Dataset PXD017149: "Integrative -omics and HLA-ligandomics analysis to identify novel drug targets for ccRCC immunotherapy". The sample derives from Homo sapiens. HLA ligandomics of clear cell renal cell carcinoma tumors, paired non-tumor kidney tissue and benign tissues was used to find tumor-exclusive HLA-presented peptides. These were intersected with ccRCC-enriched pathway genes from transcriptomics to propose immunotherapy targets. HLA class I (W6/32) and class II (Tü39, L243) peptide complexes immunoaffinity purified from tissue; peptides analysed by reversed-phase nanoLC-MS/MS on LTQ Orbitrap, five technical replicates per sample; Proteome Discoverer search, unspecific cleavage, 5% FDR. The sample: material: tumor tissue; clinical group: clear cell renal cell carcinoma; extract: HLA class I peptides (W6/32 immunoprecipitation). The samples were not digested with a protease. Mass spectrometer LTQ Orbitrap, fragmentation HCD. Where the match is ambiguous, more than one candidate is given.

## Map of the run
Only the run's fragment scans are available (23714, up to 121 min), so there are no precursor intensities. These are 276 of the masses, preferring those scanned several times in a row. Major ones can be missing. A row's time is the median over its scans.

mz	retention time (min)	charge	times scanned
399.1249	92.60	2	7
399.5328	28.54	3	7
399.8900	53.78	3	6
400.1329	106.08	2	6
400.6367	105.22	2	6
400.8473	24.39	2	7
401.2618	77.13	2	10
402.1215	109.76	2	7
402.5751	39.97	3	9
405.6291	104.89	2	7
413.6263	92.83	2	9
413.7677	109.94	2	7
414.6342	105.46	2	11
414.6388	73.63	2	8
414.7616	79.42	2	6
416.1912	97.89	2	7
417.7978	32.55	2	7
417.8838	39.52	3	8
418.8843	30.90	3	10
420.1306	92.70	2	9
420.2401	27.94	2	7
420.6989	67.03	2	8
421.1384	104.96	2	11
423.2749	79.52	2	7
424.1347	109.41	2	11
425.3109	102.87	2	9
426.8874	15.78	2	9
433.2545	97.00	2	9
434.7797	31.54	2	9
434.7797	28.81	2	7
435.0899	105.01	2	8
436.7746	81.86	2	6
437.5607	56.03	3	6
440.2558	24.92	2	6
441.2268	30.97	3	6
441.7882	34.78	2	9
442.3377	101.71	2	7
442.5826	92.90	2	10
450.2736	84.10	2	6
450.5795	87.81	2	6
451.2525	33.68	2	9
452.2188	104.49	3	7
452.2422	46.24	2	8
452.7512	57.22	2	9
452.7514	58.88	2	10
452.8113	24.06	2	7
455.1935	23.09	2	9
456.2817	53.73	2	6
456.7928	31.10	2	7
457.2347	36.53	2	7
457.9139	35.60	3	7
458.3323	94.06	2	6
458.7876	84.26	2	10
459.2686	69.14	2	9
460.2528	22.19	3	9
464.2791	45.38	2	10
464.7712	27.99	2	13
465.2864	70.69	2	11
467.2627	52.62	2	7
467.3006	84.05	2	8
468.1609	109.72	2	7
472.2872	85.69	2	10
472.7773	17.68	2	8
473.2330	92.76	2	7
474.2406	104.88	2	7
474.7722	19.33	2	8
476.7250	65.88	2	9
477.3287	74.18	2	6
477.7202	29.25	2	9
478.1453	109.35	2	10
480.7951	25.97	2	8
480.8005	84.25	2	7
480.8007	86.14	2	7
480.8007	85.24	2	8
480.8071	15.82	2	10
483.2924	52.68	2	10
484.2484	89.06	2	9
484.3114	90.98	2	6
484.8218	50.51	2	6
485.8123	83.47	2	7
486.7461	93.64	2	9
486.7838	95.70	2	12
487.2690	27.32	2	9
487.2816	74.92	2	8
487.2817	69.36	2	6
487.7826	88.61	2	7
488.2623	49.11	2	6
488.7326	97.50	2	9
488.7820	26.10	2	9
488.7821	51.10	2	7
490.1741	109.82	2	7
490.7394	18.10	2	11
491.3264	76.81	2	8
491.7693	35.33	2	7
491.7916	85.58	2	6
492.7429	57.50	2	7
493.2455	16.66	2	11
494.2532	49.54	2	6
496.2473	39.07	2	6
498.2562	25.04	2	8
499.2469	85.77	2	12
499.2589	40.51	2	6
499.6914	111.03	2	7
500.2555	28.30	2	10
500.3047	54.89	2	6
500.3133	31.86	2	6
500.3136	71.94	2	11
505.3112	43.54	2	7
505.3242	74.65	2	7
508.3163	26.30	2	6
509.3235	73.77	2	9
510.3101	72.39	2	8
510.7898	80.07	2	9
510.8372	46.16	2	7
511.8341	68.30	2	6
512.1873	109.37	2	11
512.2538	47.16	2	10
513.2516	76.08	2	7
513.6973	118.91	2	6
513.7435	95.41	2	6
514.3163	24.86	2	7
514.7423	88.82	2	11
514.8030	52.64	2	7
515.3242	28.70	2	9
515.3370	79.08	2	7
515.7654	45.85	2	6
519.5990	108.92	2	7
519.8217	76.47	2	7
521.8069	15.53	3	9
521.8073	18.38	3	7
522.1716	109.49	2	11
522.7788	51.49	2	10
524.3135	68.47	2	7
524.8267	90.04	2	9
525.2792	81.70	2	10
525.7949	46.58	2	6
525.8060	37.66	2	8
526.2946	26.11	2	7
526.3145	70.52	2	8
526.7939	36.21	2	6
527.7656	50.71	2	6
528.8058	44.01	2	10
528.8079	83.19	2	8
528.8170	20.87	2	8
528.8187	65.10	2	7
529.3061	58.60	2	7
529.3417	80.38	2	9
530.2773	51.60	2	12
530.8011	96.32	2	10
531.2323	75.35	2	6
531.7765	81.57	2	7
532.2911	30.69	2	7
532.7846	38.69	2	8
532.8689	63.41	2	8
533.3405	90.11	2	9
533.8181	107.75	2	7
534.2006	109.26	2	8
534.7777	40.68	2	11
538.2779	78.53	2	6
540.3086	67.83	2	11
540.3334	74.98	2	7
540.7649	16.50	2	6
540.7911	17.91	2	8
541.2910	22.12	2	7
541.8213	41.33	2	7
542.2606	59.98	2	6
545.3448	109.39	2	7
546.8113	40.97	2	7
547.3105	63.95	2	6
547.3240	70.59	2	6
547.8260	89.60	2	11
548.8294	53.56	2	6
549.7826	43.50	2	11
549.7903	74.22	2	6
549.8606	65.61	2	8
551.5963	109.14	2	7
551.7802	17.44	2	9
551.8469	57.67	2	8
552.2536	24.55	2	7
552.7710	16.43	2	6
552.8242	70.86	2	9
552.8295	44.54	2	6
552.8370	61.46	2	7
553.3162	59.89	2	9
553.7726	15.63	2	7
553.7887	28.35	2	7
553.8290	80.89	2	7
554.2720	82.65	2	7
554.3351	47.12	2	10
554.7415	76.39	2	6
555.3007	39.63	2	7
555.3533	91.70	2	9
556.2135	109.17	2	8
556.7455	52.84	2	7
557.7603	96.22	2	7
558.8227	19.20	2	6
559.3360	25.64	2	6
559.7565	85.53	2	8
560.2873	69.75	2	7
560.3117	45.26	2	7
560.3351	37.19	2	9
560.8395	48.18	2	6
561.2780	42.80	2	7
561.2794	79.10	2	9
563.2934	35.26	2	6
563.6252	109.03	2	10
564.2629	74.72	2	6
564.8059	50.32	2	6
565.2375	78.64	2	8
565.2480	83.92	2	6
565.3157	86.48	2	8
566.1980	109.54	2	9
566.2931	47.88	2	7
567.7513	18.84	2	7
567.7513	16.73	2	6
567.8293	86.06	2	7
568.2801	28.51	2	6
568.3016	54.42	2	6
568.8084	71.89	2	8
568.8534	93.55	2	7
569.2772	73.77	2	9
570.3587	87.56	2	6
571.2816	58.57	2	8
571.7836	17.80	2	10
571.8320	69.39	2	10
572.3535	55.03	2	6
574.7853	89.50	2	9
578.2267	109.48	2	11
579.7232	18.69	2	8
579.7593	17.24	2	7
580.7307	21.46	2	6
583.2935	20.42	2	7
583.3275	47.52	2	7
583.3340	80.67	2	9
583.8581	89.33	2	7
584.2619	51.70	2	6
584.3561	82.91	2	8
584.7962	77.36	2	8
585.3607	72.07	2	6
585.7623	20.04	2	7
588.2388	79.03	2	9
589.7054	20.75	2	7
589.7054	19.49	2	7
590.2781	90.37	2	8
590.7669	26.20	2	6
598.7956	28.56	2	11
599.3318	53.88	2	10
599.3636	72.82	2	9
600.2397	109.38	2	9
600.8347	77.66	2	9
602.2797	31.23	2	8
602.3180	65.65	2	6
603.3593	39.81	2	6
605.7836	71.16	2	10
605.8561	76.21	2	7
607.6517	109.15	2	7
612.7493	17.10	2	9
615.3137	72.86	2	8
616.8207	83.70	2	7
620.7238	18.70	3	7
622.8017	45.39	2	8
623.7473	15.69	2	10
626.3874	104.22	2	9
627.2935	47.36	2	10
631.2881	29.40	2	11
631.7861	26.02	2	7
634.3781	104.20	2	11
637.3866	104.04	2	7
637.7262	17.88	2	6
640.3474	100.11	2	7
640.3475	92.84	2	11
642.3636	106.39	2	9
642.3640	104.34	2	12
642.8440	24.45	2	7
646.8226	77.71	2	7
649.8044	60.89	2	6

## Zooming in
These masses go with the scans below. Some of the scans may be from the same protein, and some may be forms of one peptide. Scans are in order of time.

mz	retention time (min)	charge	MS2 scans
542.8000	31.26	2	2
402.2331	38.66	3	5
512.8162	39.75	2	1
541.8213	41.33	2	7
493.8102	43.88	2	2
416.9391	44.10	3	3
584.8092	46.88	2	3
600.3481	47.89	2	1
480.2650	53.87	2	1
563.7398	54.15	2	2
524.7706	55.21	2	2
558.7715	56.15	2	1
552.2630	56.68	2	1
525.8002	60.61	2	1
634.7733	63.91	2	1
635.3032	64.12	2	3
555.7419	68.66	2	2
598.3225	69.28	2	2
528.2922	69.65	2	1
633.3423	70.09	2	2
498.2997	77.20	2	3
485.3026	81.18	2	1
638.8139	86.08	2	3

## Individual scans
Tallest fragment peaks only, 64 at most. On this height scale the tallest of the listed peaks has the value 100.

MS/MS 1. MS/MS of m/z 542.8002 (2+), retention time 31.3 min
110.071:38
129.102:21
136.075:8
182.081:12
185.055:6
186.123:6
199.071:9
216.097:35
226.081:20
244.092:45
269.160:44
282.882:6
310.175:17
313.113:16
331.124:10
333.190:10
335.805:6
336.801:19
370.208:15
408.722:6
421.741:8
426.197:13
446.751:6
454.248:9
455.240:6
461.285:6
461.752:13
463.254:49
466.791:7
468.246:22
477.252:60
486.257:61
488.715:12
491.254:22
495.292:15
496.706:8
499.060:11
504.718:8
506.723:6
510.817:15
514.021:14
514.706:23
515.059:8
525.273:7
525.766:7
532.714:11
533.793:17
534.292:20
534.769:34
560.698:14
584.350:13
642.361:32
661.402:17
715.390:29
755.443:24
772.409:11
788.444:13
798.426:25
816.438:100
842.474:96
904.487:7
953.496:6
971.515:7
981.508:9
Explained peaks: 816.438 (b7), 486.257 (y8^2), 477.252 (b8^2), 269.160 (y2), 110.071 (immonium H), 715.390 (b6), 798.426 (b7-H2O), 468.246 (b8-H2O^2), 534.292 (precursor-H2O^2+i), 533.793 (precursor-H2O^2), 370.208 (y3), 584.350 (b5), 788.444 (a7), 971.515 (y8), 953.496 (b8), 408.722 (b7^2)
Putative peptide: IRSQVMTHL, 98%
Further peaks fit a co-eluting peptide: NESLFGKKY, 2+, precursor 543.28. Ions: 182.081 (y1), 244.092 (b2), 310.175 (y2), 331.124 (b3), 495.292 (y4), 642.361 (y5), 755.443 (y6), 842.474 (y7), 904.487 (b8)

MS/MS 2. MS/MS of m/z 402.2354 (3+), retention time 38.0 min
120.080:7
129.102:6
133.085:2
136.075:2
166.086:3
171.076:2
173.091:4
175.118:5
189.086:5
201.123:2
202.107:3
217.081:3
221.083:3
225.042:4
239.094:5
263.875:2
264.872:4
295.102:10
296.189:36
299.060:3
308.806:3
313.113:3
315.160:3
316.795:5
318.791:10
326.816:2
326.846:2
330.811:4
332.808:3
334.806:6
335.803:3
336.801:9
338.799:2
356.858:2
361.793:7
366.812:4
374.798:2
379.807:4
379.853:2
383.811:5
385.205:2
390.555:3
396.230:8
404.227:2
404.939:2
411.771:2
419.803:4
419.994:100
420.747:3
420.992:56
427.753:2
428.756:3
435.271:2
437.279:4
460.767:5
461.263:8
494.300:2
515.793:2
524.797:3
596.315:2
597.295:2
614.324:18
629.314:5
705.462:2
Explained peaks: 296.189 (y4^2), 614.324 (b5), 396.230 (precursor-H2O^3), 461.263 (y3-NH3), 120.080 (immonium F), 175.118 (y1), 460.767 (y7^2), 597.295 (b5-NH3), 404.227 (y6^2), 515.793 (b8^2), 596.315 (b5-H2O)
Putative peptide: QRLTDIFRR, 99%

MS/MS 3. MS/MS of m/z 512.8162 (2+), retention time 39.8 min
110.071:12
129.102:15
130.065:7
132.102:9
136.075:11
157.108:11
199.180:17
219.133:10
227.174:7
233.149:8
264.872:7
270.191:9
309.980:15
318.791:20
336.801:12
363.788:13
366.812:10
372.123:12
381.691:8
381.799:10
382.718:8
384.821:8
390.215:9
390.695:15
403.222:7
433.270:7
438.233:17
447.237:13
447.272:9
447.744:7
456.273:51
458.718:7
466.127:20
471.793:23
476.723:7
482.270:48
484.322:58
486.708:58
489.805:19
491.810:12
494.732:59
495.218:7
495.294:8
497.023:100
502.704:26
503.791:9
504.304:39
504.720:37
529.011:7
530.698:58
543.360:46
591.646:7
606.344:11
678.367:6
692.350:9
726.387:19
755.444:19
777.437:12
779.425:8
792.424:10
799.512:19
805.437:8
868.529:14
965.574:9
Explained peaks: 482.270 (b4), 543.360 (y5), 504.304 (precursor-NH3^2), 755.444 (y7), 868.529 (y8), 777.437 (b7-NH3), 447.272 (b8^2), 132.102 (y1), 270.191 (b2), 678.367 (b6-NH3)
Putative peptide: RLPDGRVVL, 98%

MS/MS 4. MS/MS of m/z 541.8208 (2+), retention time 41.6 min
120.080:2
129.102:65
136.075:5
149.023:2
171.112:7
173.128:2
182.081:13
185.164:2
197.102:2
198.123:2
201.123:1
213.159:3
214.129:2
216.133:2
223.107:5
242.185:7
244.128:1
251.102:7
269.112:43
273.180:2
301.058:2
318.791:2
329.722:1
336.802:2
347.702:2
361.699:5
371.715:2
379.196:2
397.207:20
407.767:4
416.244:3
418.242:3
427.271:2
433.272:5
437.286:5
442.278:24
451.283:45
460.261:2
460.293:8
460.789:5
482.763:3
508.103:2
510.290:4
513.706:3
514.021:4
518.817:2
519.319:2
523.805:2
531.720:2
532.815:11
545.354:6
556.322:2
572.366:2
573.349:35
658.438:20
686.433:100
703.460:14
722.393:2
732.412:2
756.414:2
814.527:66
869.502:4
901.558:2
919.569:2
Explained peaks: 686.433 (b6), 814.527 (b7), 451.283 (b8^2), 269.112 (y2), 573.349 (b5), 442.278 (b8-H2O^2), 397.207 (y3), 658.438 (a6), 182.081 (y1), 532.815 (precursor-H2O^2), 251.102 (y2-H2O), 242.185 (internal IK), 545.354 (a5), 136.075 (immonium Y), 510.290 (y4), 869.502 (y7), 407.767 (b7^2), 216.133 (internal KS), 197.102 (b2-NH3), 460.261 (b4), 379.196 (y3-H2O), 120.080 (immonium F), 214.129 (b2), 556.322 (b5-NH3), 198.123 (internal KS-H2O), 901.558 (b8)
Putative peptide: GRVFIIKSY, 99%

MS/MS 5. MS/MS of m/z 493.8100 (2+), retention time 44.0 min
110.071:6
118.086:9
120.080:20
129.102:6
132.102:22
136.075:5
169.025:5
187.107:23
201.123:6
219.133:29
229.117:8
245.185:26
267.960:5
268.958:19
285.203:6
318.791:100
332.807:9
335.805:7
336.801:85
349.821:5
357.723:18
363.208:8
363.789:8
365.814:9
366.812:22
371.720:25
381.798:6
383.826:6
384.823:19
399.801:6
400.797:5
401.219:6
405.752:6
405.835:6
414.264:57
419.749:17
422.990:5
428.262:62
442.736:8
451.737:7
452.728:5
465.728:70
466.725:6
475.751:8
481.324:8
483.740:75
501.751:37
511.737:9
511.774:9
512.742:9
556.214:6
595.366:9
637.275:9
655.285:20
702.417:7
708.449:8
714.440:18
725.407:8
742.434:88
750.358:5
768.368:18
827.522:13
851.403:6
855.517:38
Explained peaks: 742.434 (b7), 428.262 (b8^2), 855.517 (b8), 245.185 (y2), 371.720 (b7^2), 132.102 (y1), 120.080 (immonium F), 714.440 (a7), 419.749 (b8-NH3^2), 827.522 (a8), 595.366 (b6), 481.324 (b4), 363.208 (b7-NH3^2), 725.407 (b7-NH3), 702.417 (y7), 285.203 (b2)
Putative peptide: KRPVGGFLL, 99%

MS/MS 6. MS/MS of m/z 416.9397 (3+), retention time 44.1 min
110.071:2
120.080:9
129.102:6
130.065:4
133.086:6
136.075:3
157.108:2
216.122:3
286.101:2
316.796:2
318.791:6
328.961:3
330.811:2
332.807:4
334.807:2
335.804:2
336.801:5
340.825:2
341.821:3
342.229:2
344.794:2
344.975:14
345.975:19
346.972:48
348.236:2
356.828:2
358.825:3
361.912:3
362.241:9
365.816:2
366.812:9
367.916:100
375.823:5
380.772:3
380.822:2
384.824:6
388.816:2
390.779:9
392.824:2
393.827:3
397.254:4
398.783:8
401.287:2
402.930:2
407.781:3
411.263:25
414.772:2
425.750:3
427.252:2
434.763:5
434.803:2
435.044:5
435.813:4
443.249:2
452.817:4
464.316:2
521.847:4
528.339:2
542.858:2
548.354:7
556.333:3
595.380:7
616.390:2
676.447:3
Explained peaks: 411.263 (precursor-NH3^3), 120.080 (immonium F), 548.354 (y4), 676.447 (y5), 556.333 (b4-NH3), 443.249 (b3-NH3), 157.108 (b2^2), 464.316 (b7^2), 342.229 (b5-H2O^2)
Putative peptide: RRFLKLLRF, 90%

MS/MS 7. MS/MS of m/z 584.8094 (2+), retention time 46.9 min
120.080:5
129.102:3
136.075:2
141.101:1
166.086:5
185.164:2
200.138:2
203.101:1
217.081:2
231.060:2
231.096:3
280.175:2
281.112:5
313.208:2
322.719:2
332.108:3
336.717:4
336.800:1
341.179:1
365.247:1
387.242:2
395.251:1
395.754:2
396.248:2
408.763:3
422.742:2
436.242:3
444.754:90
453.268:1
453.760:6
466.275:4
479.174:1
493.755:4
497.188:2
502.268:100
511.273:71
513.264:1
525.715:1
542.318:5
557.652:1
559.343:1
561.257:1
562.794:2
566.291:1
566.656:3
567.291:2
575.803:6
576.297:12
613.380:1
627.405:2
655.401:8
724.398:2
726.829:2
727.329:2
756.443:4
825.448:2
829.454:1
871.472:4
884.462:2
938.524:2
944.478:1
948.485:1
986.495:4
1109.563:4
Explained peaks: 502.268 (b8^2), 444.754 (b7^2), 576.297 (precursor-NH3^2), 655.401 (b5-NH3), 575.803 (precursor-H2O^2), 281.112 (y2), 166.086 (y1), 542.318 (b4-NH3), 120.080 (immonium F), 756.443 (b6-NH3), 336.717 (b5^2), 986.495 (b8-NH3), 493.755 (b8-NH3^2), 871.472 (b7-NH3), 332.108 (internal TDD), 436.242 (b7-NH3^2), 387.242 (b6^2), 280.175 (b4^2), 497.188 (y4), 217.081 (internal TD), 313.208 (b2), 231.060 (internal DD), 395.251 (b3-NH3), 559.343 (b4), 479.174 (y4-H2O)
Putative peptide: RRVFITDDF, 99%

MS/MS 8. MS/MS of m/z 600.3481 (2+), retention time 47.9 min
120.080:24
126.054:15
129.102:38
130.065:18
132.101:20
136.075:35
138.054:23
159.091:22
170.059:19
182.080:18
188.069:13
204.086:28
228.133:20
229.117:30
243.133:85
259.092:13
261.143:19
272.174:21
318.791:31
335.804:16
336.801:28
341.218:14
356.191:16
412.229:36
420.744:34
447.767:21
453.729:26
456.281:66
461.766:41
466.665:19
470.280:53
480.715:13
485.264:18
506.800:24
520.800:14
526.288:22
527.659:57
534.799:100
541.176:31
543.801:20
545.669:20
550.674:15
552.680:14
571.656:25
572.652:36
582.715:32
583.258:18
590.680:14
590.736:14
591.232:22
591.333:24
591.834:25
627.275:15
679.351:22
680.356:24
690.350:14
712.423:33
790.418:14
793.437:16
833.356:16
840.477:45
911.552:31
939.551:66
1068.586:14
Explained peaks: 534.799 (b8^2), 243.133 (y2-H2O), 939.551 (b7), 470.280 (b7^2), 840.477 (b6), 461.766 (b7-NH3^2), 412.229 (b6-NH3^2), 420.744 (b6^2), 712.423 (b5), 911.552 (a7), 591.834 (precursor-NH3^2), 591.333 (precursor-H2O^2), 526.288 (b8-NH3^2), 159.091 (immonium W), 132.101 (y1), 261.143 (y2), 356.191 (internal QQV), 1068.586 (b8)
Putative peptide: KRLWQQVEL, 98%

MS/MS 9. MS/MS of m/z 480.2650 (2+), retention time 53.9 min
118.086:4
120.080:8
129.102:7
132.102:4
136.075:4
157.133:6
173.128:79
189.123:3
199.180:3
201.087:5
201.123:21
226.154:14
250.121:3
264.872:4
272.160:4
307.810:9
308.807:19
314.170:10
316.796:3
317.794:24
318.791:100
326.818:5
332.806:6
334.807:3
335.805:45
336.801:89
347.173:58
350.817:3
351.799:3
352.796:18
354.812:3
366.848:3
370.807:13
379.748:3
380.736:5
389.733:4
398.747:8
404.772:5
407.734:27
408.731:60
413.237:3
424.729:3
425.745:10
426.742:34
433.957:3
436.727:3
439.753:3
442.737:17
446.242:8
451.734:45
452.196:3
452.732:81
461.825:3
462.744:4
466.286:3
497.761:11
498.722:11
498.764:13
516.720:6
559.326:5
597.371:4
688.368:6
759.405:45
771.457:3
Explained peaks: 173.128 (a2), 347.173 (y3), 759.405 (y7), 201.123 (b2), 314.170 (internal IAE), 446.242 (y4), 688.368 (y6), 559.326 (y5), 272.160 (b3), 413.237 (internal AELV), 250.121 (y2)
Putative peptide: SIAELVPKC, 99%

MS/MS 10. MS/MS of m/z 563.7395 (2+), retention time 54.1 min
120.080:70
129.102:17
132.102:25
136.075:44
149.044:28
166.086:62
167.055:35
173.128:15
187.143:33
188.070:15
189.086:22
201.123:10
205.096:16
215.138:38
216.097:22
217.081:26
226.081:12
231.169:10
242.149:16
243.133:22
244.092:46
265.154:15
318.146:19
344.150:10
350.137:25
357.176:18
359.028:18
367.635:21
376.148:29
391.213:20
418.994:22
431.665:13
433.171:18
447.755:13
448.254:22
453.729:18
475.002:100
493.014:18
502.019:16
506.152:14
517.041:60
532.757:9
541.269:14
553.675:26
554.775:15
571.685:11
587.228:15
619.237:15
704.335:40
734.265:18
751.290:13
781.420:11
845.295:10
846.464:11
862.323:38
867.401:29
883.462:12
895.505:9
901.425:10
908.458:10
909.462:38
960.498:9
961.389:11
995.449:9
Explained peaks: 120.080 (immonium F), 166.086 (y1), 244.092 (b2), 862.323 (b7), 216.097 (a2), 734.265 (b6), 357.176 (b3), 587.228 (b5), 265.154 (y2), 506.152 (internal DDM(+15.99)Q), 226.081 (b2-H2O), 961.389 (b8), 845.295 (b7-NH3)
Putative peptide: NEIDDM(+15.99)QVF, 99%

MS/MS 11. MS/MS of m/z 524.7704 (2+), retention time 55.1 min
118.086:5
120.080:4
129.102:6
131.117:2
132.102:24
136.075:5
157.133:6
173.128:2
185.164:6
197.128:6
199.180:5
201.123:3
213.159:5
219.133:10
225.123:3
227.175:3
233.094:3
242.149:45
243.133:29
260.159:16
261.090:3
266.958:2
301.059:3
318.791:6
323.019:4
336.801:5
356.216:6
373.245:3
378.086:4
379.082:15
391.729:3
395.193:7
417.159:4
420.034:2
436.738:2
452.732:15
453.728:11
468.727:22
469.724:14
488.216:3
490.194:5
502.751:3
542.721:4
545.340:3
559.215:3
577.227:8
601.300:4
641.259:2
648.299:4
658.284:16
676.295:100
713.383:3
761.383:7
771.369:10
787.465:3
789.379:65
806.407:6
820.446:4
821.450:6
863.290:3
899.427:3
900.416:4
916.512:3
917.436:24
Explained peaks: 676.295 (b6), 789.379 (b7), 242.149 (y2-H2O), 243.133 (y2-NH3), 917.436 (b8), 132.102 (y1), 260.159 (y2), 658.284 (b6-H2O), 771.369 (b7-H2O), 577.227 (b5), 761.383 (a7), 395.193 (b7^2), 185.164 (internal VL-CO), 356.216 (y3-NH3), 490.194 (b4), 213.159 (internal VL), 900.416 (b8-NH3), 648.299 (a6), 417.159 (internal DDSV), 373.245 (y3), 559.215 (b5-H2O), 899.427 (b8-H2O)
Putative peptide: KMDDSVLQL, 99%

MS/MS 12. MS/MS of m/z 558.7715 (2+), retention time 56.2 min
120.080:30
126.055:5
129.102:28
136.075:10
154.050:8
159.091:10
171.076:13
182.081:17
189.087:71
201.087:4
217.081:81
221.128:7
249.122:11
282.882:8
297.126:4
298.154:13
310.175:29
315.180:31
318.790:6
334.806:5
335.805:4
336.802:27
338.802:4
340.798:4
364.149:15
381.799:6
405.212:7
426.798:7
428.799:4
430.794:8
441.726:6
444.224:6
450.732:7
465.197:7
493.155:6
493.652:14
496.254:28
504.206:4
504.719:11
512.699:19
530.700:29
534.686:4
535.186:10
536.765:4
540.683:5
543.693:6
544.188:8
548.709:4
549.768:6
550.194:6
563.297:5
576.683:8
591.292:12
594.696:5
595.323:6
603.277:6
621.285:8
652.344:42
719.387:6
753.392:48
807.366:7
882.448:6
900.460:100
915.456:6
Explained peaks: 900.460 (y7), 217.081 (b2), 189.087 (a2), 753.392 (y6), 652.344 (y5), 315.180 (internal WK), 120.080 (immonium F), 310.175 (y2), 496.254 (y3), 182.081 (y1), 364.149 (b3), 249.122 (internal FT), 159.091 (immonium W), 136.075 (immonium Y), 621.285 (b6), 807.366 (b7), 221.128 (internal FT-CO), 450.732 (y7^2), 465.197 (b4), 405.212 (internal FTGV), 549.768 (precursor-H2O^2), 603.277 (b6-H2O), 444.224 (internal TGVW), 441.726 (y7-H2O^2), 882.448 (y7-H2O), 595.323 (y4), 504.206 (b5-H2O)
Putative peptide: SEFTGVWKY, 99%

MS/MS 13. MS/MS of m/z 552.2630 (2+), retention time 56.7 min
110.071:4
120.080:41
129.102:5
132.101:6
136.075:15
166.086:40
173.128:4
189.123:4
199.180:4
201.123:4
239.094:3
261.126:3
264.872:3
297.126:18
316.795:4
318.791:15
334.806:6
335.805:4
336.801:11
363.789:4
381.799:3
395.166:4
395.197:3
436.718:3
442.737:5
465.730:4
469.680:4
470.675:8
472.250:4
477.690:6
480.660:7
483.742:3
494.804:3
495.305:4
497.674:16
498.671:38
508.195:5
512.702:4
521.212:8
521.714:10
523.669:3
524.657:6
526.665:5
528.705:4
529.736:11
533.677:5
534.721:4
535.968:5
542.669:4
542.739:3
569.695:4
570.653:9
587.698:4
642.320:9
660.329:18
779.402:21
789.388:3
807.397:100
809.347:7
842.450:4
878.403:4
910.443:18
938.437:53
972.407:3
Explained peaks: 807.397 (b7), 938.437 (b8), 120.080 (immonium F), 166.086 (y1), 779.402 (a7), 660.329 (b6), 297.126 (y2), 910.443 (a8), 642.320 (b6-H2O), 472.250 (b4), 789.388 (b7-H2O), 395.197 (b7-H2O^2)
Putative peptide: IRSDTSFMF, 99%

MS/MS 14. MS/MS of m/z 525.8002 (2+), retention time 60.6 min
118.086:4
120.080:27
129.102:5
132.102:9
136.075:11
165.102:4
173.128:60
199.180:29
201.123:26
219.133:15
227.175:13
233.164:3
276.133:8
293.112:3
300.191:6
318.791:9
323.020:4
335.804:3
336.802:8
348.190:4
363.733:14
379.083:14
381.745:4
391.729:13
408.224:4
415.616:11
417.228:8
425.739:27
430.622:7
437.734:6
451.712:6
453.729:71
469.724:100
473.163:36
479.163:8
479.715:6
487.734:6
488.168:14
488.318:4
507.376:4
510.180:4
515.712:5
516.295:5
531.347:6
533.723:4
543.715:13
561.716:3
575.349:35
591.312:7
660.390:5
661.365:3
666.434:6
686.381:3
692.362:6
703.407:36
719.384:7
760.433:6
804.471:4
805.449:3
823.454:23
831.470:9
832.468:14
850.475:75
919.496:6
Explained peaks: 850.475 (y7), 173.128 (a2), 703.407 (y6), 575.349 (y5), 120.080 (immonium F), 425.739 (y7^2), 201.123 (b2), 219.133 (y2), 832.468 (b7), 132.102 (y1), 417.228 (y7-NH3^2), 719.384 (b6), 919.496 (b8), 488.318 (y4), 348.190 (b3), 804.471 (a7), 408.224 (b7-NH3^2), 686.381 (y6-NH3)
Putative peptide: SLFQSRISL, 99%

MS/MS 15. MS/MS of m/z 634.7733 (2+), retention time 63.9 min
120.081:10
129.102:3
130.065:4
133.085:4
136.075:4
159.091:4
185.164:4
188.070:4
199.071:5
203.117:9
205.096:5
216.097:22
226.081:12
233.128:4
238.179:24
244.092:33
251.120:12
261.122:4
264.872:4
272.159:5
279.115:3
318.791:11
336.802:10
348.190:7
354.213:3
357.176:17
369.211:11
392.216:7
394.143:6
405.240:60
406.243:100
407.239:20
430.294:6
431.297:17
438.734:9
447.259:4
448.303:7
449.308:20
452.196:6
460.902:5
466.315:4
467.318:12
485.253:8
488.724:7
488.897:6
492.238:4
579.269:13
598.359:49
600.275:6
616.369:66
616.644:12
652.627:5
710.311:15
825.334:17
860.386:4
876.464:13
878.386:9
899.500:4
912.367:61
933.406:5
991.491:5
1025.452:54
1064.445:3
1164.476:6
Explained peaks: 912.367 (y7), 1025.452 (y8), 244.092 (b2), 216.097 (a2), 357.176 (b3), 825.334 (y6), 710.311 (y5), 579.269 (y4), 226.081 (b2-H2O), 205.096 (y1), 933.406 (b8), 159.091 (immonium W), 492.238 (y3), 1064.445 (b9)
Putative peptide: NELSDMSRMW, 99%
Further peaks fit a co-eluting peptide: FMDPQKMPYL, 2+, precursor 635.30. Ions: 279.115 (b2), 392.216 (y3), 394.143 (b3), 876.464 (y7), 878.386 (b7), 991.491 (y8)

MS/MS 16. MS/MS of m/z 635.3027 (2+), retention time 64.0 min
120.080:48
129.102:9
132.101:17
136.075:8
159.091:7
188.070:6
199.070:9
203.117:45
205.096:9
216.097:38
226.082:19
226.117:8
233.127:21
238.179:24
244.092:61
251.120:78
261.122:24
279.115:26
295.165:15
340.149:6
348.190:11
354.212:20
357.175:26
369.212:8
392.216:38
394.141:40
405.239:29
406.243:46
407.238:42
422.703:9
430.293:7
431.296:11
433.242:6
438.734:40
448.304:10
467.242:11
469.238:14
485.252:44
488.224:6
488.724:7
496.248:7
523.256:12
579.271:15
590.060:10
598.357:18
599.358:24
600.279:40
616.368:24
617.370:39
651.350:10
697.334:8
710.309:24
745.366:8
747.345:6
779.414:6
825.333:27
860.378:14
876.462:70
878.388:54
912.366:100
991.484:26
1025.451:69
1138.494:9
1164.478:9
Explained peaks: 251.120 (a2), 876.462 (y7), 878.388 (b7), 120.080 (immonium F), 485.252 (internal PQKM), 394.141 (b3), 438.734 (y7^2), 392.216 (y3), 279.115 (b2), 991.484 (y8), 354.212 (internal PQK), 132.101 (y1), 295.165 (y2), 469.238 (internal DPQK), 860.378 (b7-H2O), 523.256 (y4), 651.350 (y5), 1138.494 (b9), 136.075 (immonium Y), 745.366 (internal PQKMPY), 488.724 (b8^2+i), 496.248 (y8^2), 779.414 (y6), 488.224 (b8^2), 747.345 (b6)
Putative peptide: FMDPQKMPYL, 99%
Further peaks fit a co-eluting peptide: NELSDMSRMW, 2+, precursor 634.77. Ions: 205.096 (y1), 244.092 (b2), 357.175 (b3), 579.271 (y4), 710.309 (y5), 825.333 (y6), 912.366 (y7), 1025.451 (y8)

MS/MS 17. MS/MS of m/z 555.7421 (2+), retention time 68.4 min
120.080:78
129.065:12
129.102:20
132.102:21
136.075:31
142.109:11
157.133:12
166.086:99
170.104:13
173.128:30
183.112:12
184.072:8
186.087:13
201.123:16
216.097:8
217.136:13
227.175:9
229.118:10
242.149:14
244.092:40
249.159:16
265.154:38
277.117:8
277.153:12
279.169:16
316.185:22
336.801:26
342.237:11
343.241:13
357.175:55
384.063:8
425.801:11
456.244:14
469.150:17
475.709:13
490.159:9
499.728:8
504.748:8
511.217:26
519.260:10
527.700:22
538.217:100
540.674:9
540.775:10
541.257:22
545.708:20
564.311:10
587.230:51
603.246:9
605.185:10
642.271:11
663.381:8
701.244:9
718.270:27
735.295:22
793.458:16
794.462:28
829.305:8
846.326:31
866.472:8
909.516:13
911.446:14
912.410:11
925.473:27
Relative to scan 10, the neutral mass is about 15.99 Da lighter. The peaks in common include scan 10's b2, b3, b5, y1 and y2. Moved by the same mass: scan 10's b6 to 718.270, b7 to 846.326.
Explained peaks: 166.086 (y1), 120.080 (immonium F), 357.175 (b3), 587.230 (b5), 244.092 (b2), 265.154 (y2), 846.326 (b7), 718.270 (b6), 701.244 (b6-NH3), 490.159 (internal DDMQ), 216.097 (a2), 829.305 (b7-NH3)
Putative peptide: NEIDDMQVF, 99%

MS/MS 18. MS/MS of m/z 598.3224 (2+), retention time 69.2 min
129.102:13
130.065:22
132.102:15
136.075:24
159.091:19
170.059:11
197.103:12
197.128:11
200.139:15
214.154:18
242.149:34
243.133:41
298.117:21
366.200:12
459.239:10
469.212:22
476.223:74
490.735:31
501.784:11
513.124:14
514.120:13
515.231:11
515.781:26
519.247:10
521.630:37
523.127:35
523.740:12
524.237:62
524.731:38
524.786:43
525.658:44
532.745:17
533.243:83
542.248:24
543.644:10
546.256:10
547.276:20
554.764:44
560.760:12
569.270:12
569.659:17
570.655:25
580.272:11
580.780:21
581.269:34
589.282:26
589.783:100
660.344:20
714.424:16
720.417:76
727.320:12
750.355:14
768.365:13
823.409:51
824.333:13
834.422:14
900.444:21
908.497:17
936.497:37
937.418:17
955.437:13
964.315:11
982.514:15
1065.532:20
Explained peaks: 720.417 (y5), 476.223 (b4), 515.781 (b8^2), 900.444 (b7-NH3), 159.091 (immonium W), 982.514 (y7), 197.103 (b2-NH3), 366.200 (b6^2), 459.239 (b7^2)
Putative peptide: GRFDVRWIF, 99%

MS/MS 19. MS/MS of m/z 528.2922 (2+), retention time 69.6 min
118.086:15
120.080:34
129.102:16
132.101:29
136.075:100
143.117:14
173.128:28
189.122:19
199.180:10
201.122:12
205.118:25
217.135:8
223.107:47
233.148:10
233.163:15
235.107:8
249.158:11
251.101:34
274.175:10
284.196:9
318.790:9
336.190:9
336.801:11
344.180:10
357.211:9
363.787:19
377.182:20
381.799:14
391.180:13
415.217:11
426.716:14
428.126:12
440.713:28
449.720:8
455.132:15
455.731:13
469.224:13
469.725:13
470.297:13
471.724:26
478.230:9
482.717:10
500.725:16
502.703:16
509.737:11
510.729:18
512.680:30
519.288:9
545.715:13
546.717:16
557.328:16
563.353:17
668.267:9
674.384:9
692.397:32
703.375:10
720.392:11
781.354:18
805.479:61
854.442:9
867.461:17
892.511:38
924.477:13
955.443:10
Explained peaks: 136.075 (immonium Y), 805.479 (y7), 223.107 (a2), 892.511 (y8), 120.080 (immonium F), 251.101 (b2), 692.397 (y6), 132.101 (y1), 173.128 (internal SL-CO), 189.122 (y2), 563.353 (y5), 867.461 (b7), 470.297 (internal LEKV), 924.477 (b8), 201.122 (internal SL), 720.392 (b6), 703.375 (b6-NH3), 519.288 (precursor-H2O^2), 674.384 (y6-H2O), 336.190 (y3), 357.211 (internal EKV)
Putative peptide: YSLEKVFGI, 99%

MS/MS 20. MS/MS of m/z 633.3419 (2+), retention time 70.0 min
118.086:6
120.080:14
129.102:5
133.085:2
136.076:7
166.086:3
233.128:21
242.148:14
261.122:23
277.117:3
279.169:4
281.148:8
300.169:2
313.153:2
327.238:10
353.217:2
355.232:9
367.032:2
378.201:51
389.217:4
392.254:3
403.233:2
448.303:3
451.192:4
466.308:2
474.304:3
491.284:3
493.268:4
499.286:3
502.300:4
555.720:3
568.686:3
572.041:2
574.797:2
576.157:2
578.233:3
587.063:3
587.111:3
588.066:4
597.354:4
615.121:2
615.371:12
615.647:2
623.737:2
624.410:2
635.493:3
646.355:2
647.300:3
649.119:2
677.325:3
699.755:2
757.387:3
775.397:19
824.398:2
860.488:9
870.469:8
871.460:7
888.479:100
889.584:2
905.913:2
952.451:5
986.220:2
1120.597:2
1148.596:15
Explained peaks: 888.479 (b7), 378.201 (y3), 261.122 (internal PY), 233.128 (internal PY-CO), 775.397 (b6), 1148.596 (b9), 120.080 (immonium F), 242.148 (internal LQ), 860.488 (a7), 870.469 (b7-H2O), 281.148 (y2), 136.076 (immonium Y), 871.460 (b7-NH3), 118.086 (y1), 493.268 (b8^2), 491.284 (y4), 499.286 (b4), 757.387 (b6-H2O), 277.117 (internal EF), 646.355 (b5), 353.217 (b3-NH3), 574.797 (b9^2), 1120.597 (a9)
Putative peptide: KLQEFELPYV, 99%

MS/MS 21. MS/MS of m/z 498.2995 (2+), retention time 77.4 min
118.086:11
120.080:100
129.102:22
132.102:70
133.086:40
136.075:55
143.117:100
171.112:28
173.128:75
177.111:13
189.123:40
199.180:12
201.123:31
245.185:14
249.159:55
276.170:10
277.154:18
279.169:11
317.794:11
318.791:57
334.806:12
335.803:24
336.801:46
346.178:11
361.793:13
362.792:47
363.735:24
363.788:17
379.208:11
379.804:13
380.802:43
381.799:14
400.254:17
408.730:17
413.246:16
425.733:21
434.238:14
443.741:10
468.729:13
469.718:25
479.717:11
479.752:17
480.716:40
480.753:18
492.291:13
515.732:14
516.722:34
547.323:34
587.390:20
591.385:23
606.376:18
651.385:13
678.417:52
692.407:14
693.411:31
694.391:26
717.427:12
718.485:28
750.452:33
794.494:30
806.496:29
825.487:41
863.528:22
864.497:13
Explained peaks: 120.080 (immonium F), 143.117 (a2), 132.102 (y1), 678.417 (y6), 825.487 (y7), 171.112 (b2), 591.385 (y5), 400.254 (internal SAKL), 413.246 (y7^2), 434.238 (internal FSAK), 864.497 (b8), 717.427 (b7), 279.169 (y2)
Putative peptide: GLFSAKLFL, 99%

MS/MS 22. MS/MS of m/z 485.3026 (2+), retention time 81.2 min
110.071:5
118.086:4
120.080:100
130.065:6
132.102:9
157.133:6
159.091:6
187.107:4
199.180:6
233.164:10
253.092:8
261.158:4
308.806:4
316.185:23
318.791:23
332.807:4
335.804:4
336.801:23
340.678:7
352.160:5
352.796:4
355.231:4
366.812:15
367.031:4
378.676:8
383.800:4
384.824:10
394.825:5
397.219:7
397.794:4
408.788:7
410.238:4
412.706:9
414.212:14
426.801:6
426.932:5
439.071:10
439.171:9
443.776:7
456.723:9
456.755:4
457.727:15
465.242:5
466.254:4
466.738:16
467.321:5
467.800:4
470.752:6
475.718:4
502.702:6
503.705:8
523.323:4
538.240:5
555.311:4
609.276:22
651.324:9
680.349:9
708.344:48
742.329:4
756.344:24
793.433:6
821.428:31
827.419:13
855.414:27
Explained peaks: 316.185 (y3), 132.102 (y1), 199.180 (a2), 523.323 (b5-H2O), 355.231 (b3)
Putative peptide: ILQVSIPSL, 70%; alternatively another sequence or form, 30%

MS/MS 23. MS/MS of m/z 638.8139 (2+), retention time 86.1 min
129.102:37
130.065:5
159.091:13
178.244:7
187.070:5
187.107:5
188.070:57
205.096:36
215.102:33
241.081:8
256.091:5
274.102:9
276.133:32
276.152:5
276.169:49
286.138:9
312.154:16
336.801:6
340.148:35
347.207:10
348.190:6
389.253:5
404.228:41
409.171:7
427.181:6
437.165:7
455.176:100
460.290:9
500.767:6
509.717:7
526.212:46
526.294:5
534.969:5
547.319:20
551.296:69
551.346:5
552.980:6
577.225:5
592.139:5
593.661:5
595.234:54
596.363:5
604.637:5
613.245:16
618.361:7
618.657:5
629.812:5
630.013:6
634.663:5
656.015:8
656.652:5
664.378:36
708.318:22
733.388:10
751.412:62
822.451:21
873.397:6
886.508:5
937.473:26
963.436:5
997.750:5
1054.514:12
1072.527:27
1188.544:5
Explained peaks: 455.176 (b4), 551.296 (y4), 751.412 (y6), 595.234 (b6-H2O), 276.169 (internal FK), 526.212 (b5), 404.228 (y3), 205.096 (y1), 664.378 (y5), 340.148 (b3), 215.102 (internal VD), 276.133 (y2), 1072.527 (b10), 937.473 (y8), 708.318 (b7-H2O), 822.451 (y7), 312.154 (a3), 613.245 (b6), 159.091 (immonium W), 1054.514 (b10-H2O), 347.207 (internal FKA), 274.102 (internal DAS), 286.138 (internal VDA), 460.290 (internal IFKA), 241.081 (b2), 437.165 (b4-H2O), 873.397 (b8), 427.181 (a4), 348.190 (internal SIF), 187.070 (internal DA), 256.091 (internal DAS-H2O), 389.253 (internal IFK), 629.812 (precursor-H2O^2), 187.107 (internal VD-CO)
Putative peptide: (-17.03)-QEVDASIFKAW, 99%

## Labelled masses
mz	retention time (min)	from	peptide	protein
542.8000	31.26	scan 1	IRSQVMTHL	APP
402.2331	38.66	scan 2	QRLTDIFRR	PDCD6
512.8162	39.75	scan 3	RLPDGRVVL	IRF8
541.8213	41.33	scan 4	GRVFIIKSY	YTHDF2 (or a close relative)
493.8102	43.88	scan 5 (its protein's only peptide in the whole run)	KRPVGGFLL	QTRT2 (rests on one peptide)
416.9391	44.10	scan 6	RRFLKLLRF	NDUFB5
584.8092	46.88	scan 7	RRVFITDDF	HSP90B1
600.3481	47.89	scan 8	KRLWQQVEL	CCDC88C
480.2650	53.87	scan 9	SIAELVPKC	ATP6V0D1
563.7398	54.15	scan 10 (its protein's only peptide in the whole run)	NEIDDM(+15.99)QVF	DAAM2 (rests on one peptide)
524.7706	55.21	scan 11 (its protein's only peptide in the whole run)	KMDDSVLQL	SNX33 (rests on one peptide)
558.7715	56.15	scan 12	SEFTGVWKY	PDCD6
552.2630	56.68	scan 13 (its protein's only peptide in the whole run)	IRSDTSFMF	ANXA4 (rests on one peptide)
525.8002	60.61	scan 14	SLFQSRISL	FCHSD2
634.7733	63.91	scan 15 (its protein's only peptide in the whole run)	NELSDMSRMW	HIP1 (rests on one peptide)
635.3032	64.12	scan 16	FMDPQKMPYL	FTO
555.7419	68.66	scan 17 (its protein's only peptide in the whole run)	NEIDDMQVF	DAAM2 (rests on one peptide)
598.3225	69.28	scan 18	GRFDVRWIF	YTHDF2
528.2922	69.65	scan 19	YSLEKVFGI	MAGED2
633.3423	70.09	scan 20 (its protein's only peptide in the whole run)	KLQEFELPYV	SNX17 (rests on one peptide)
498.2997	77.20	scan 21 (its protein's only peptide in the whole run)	GLFSAKLFL	GAPVD1 (rests on one peptide)
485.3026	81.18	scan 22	ILQVSIPSL (uncertain)	PPFIBP1, if the peptide is right
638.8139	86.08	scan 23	(-17.03)-QEVDASIFKAW	IRF8

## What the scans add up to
- Scans 2 and 12: 2 peptides of Programmed cell death protein 6 (PDCD6, O75340). These scans cover residues 83-91 and 159-167 of its 191 residues.
- Scans 3 and 23: 2 peptides of Interferon regulatory factor 8 (IRF8, Q02556). These scans cover residues 50-60 and 340-348 of its 426 residues.
- Scans 4 and 18: 2 peptides of YTH domain-containing family protein 2 (YTHDF2, Q9Y5A9). These scans cover residues 410-418 and 493-501 of its 579 residues. 1 of the peptides could also come from a close relative.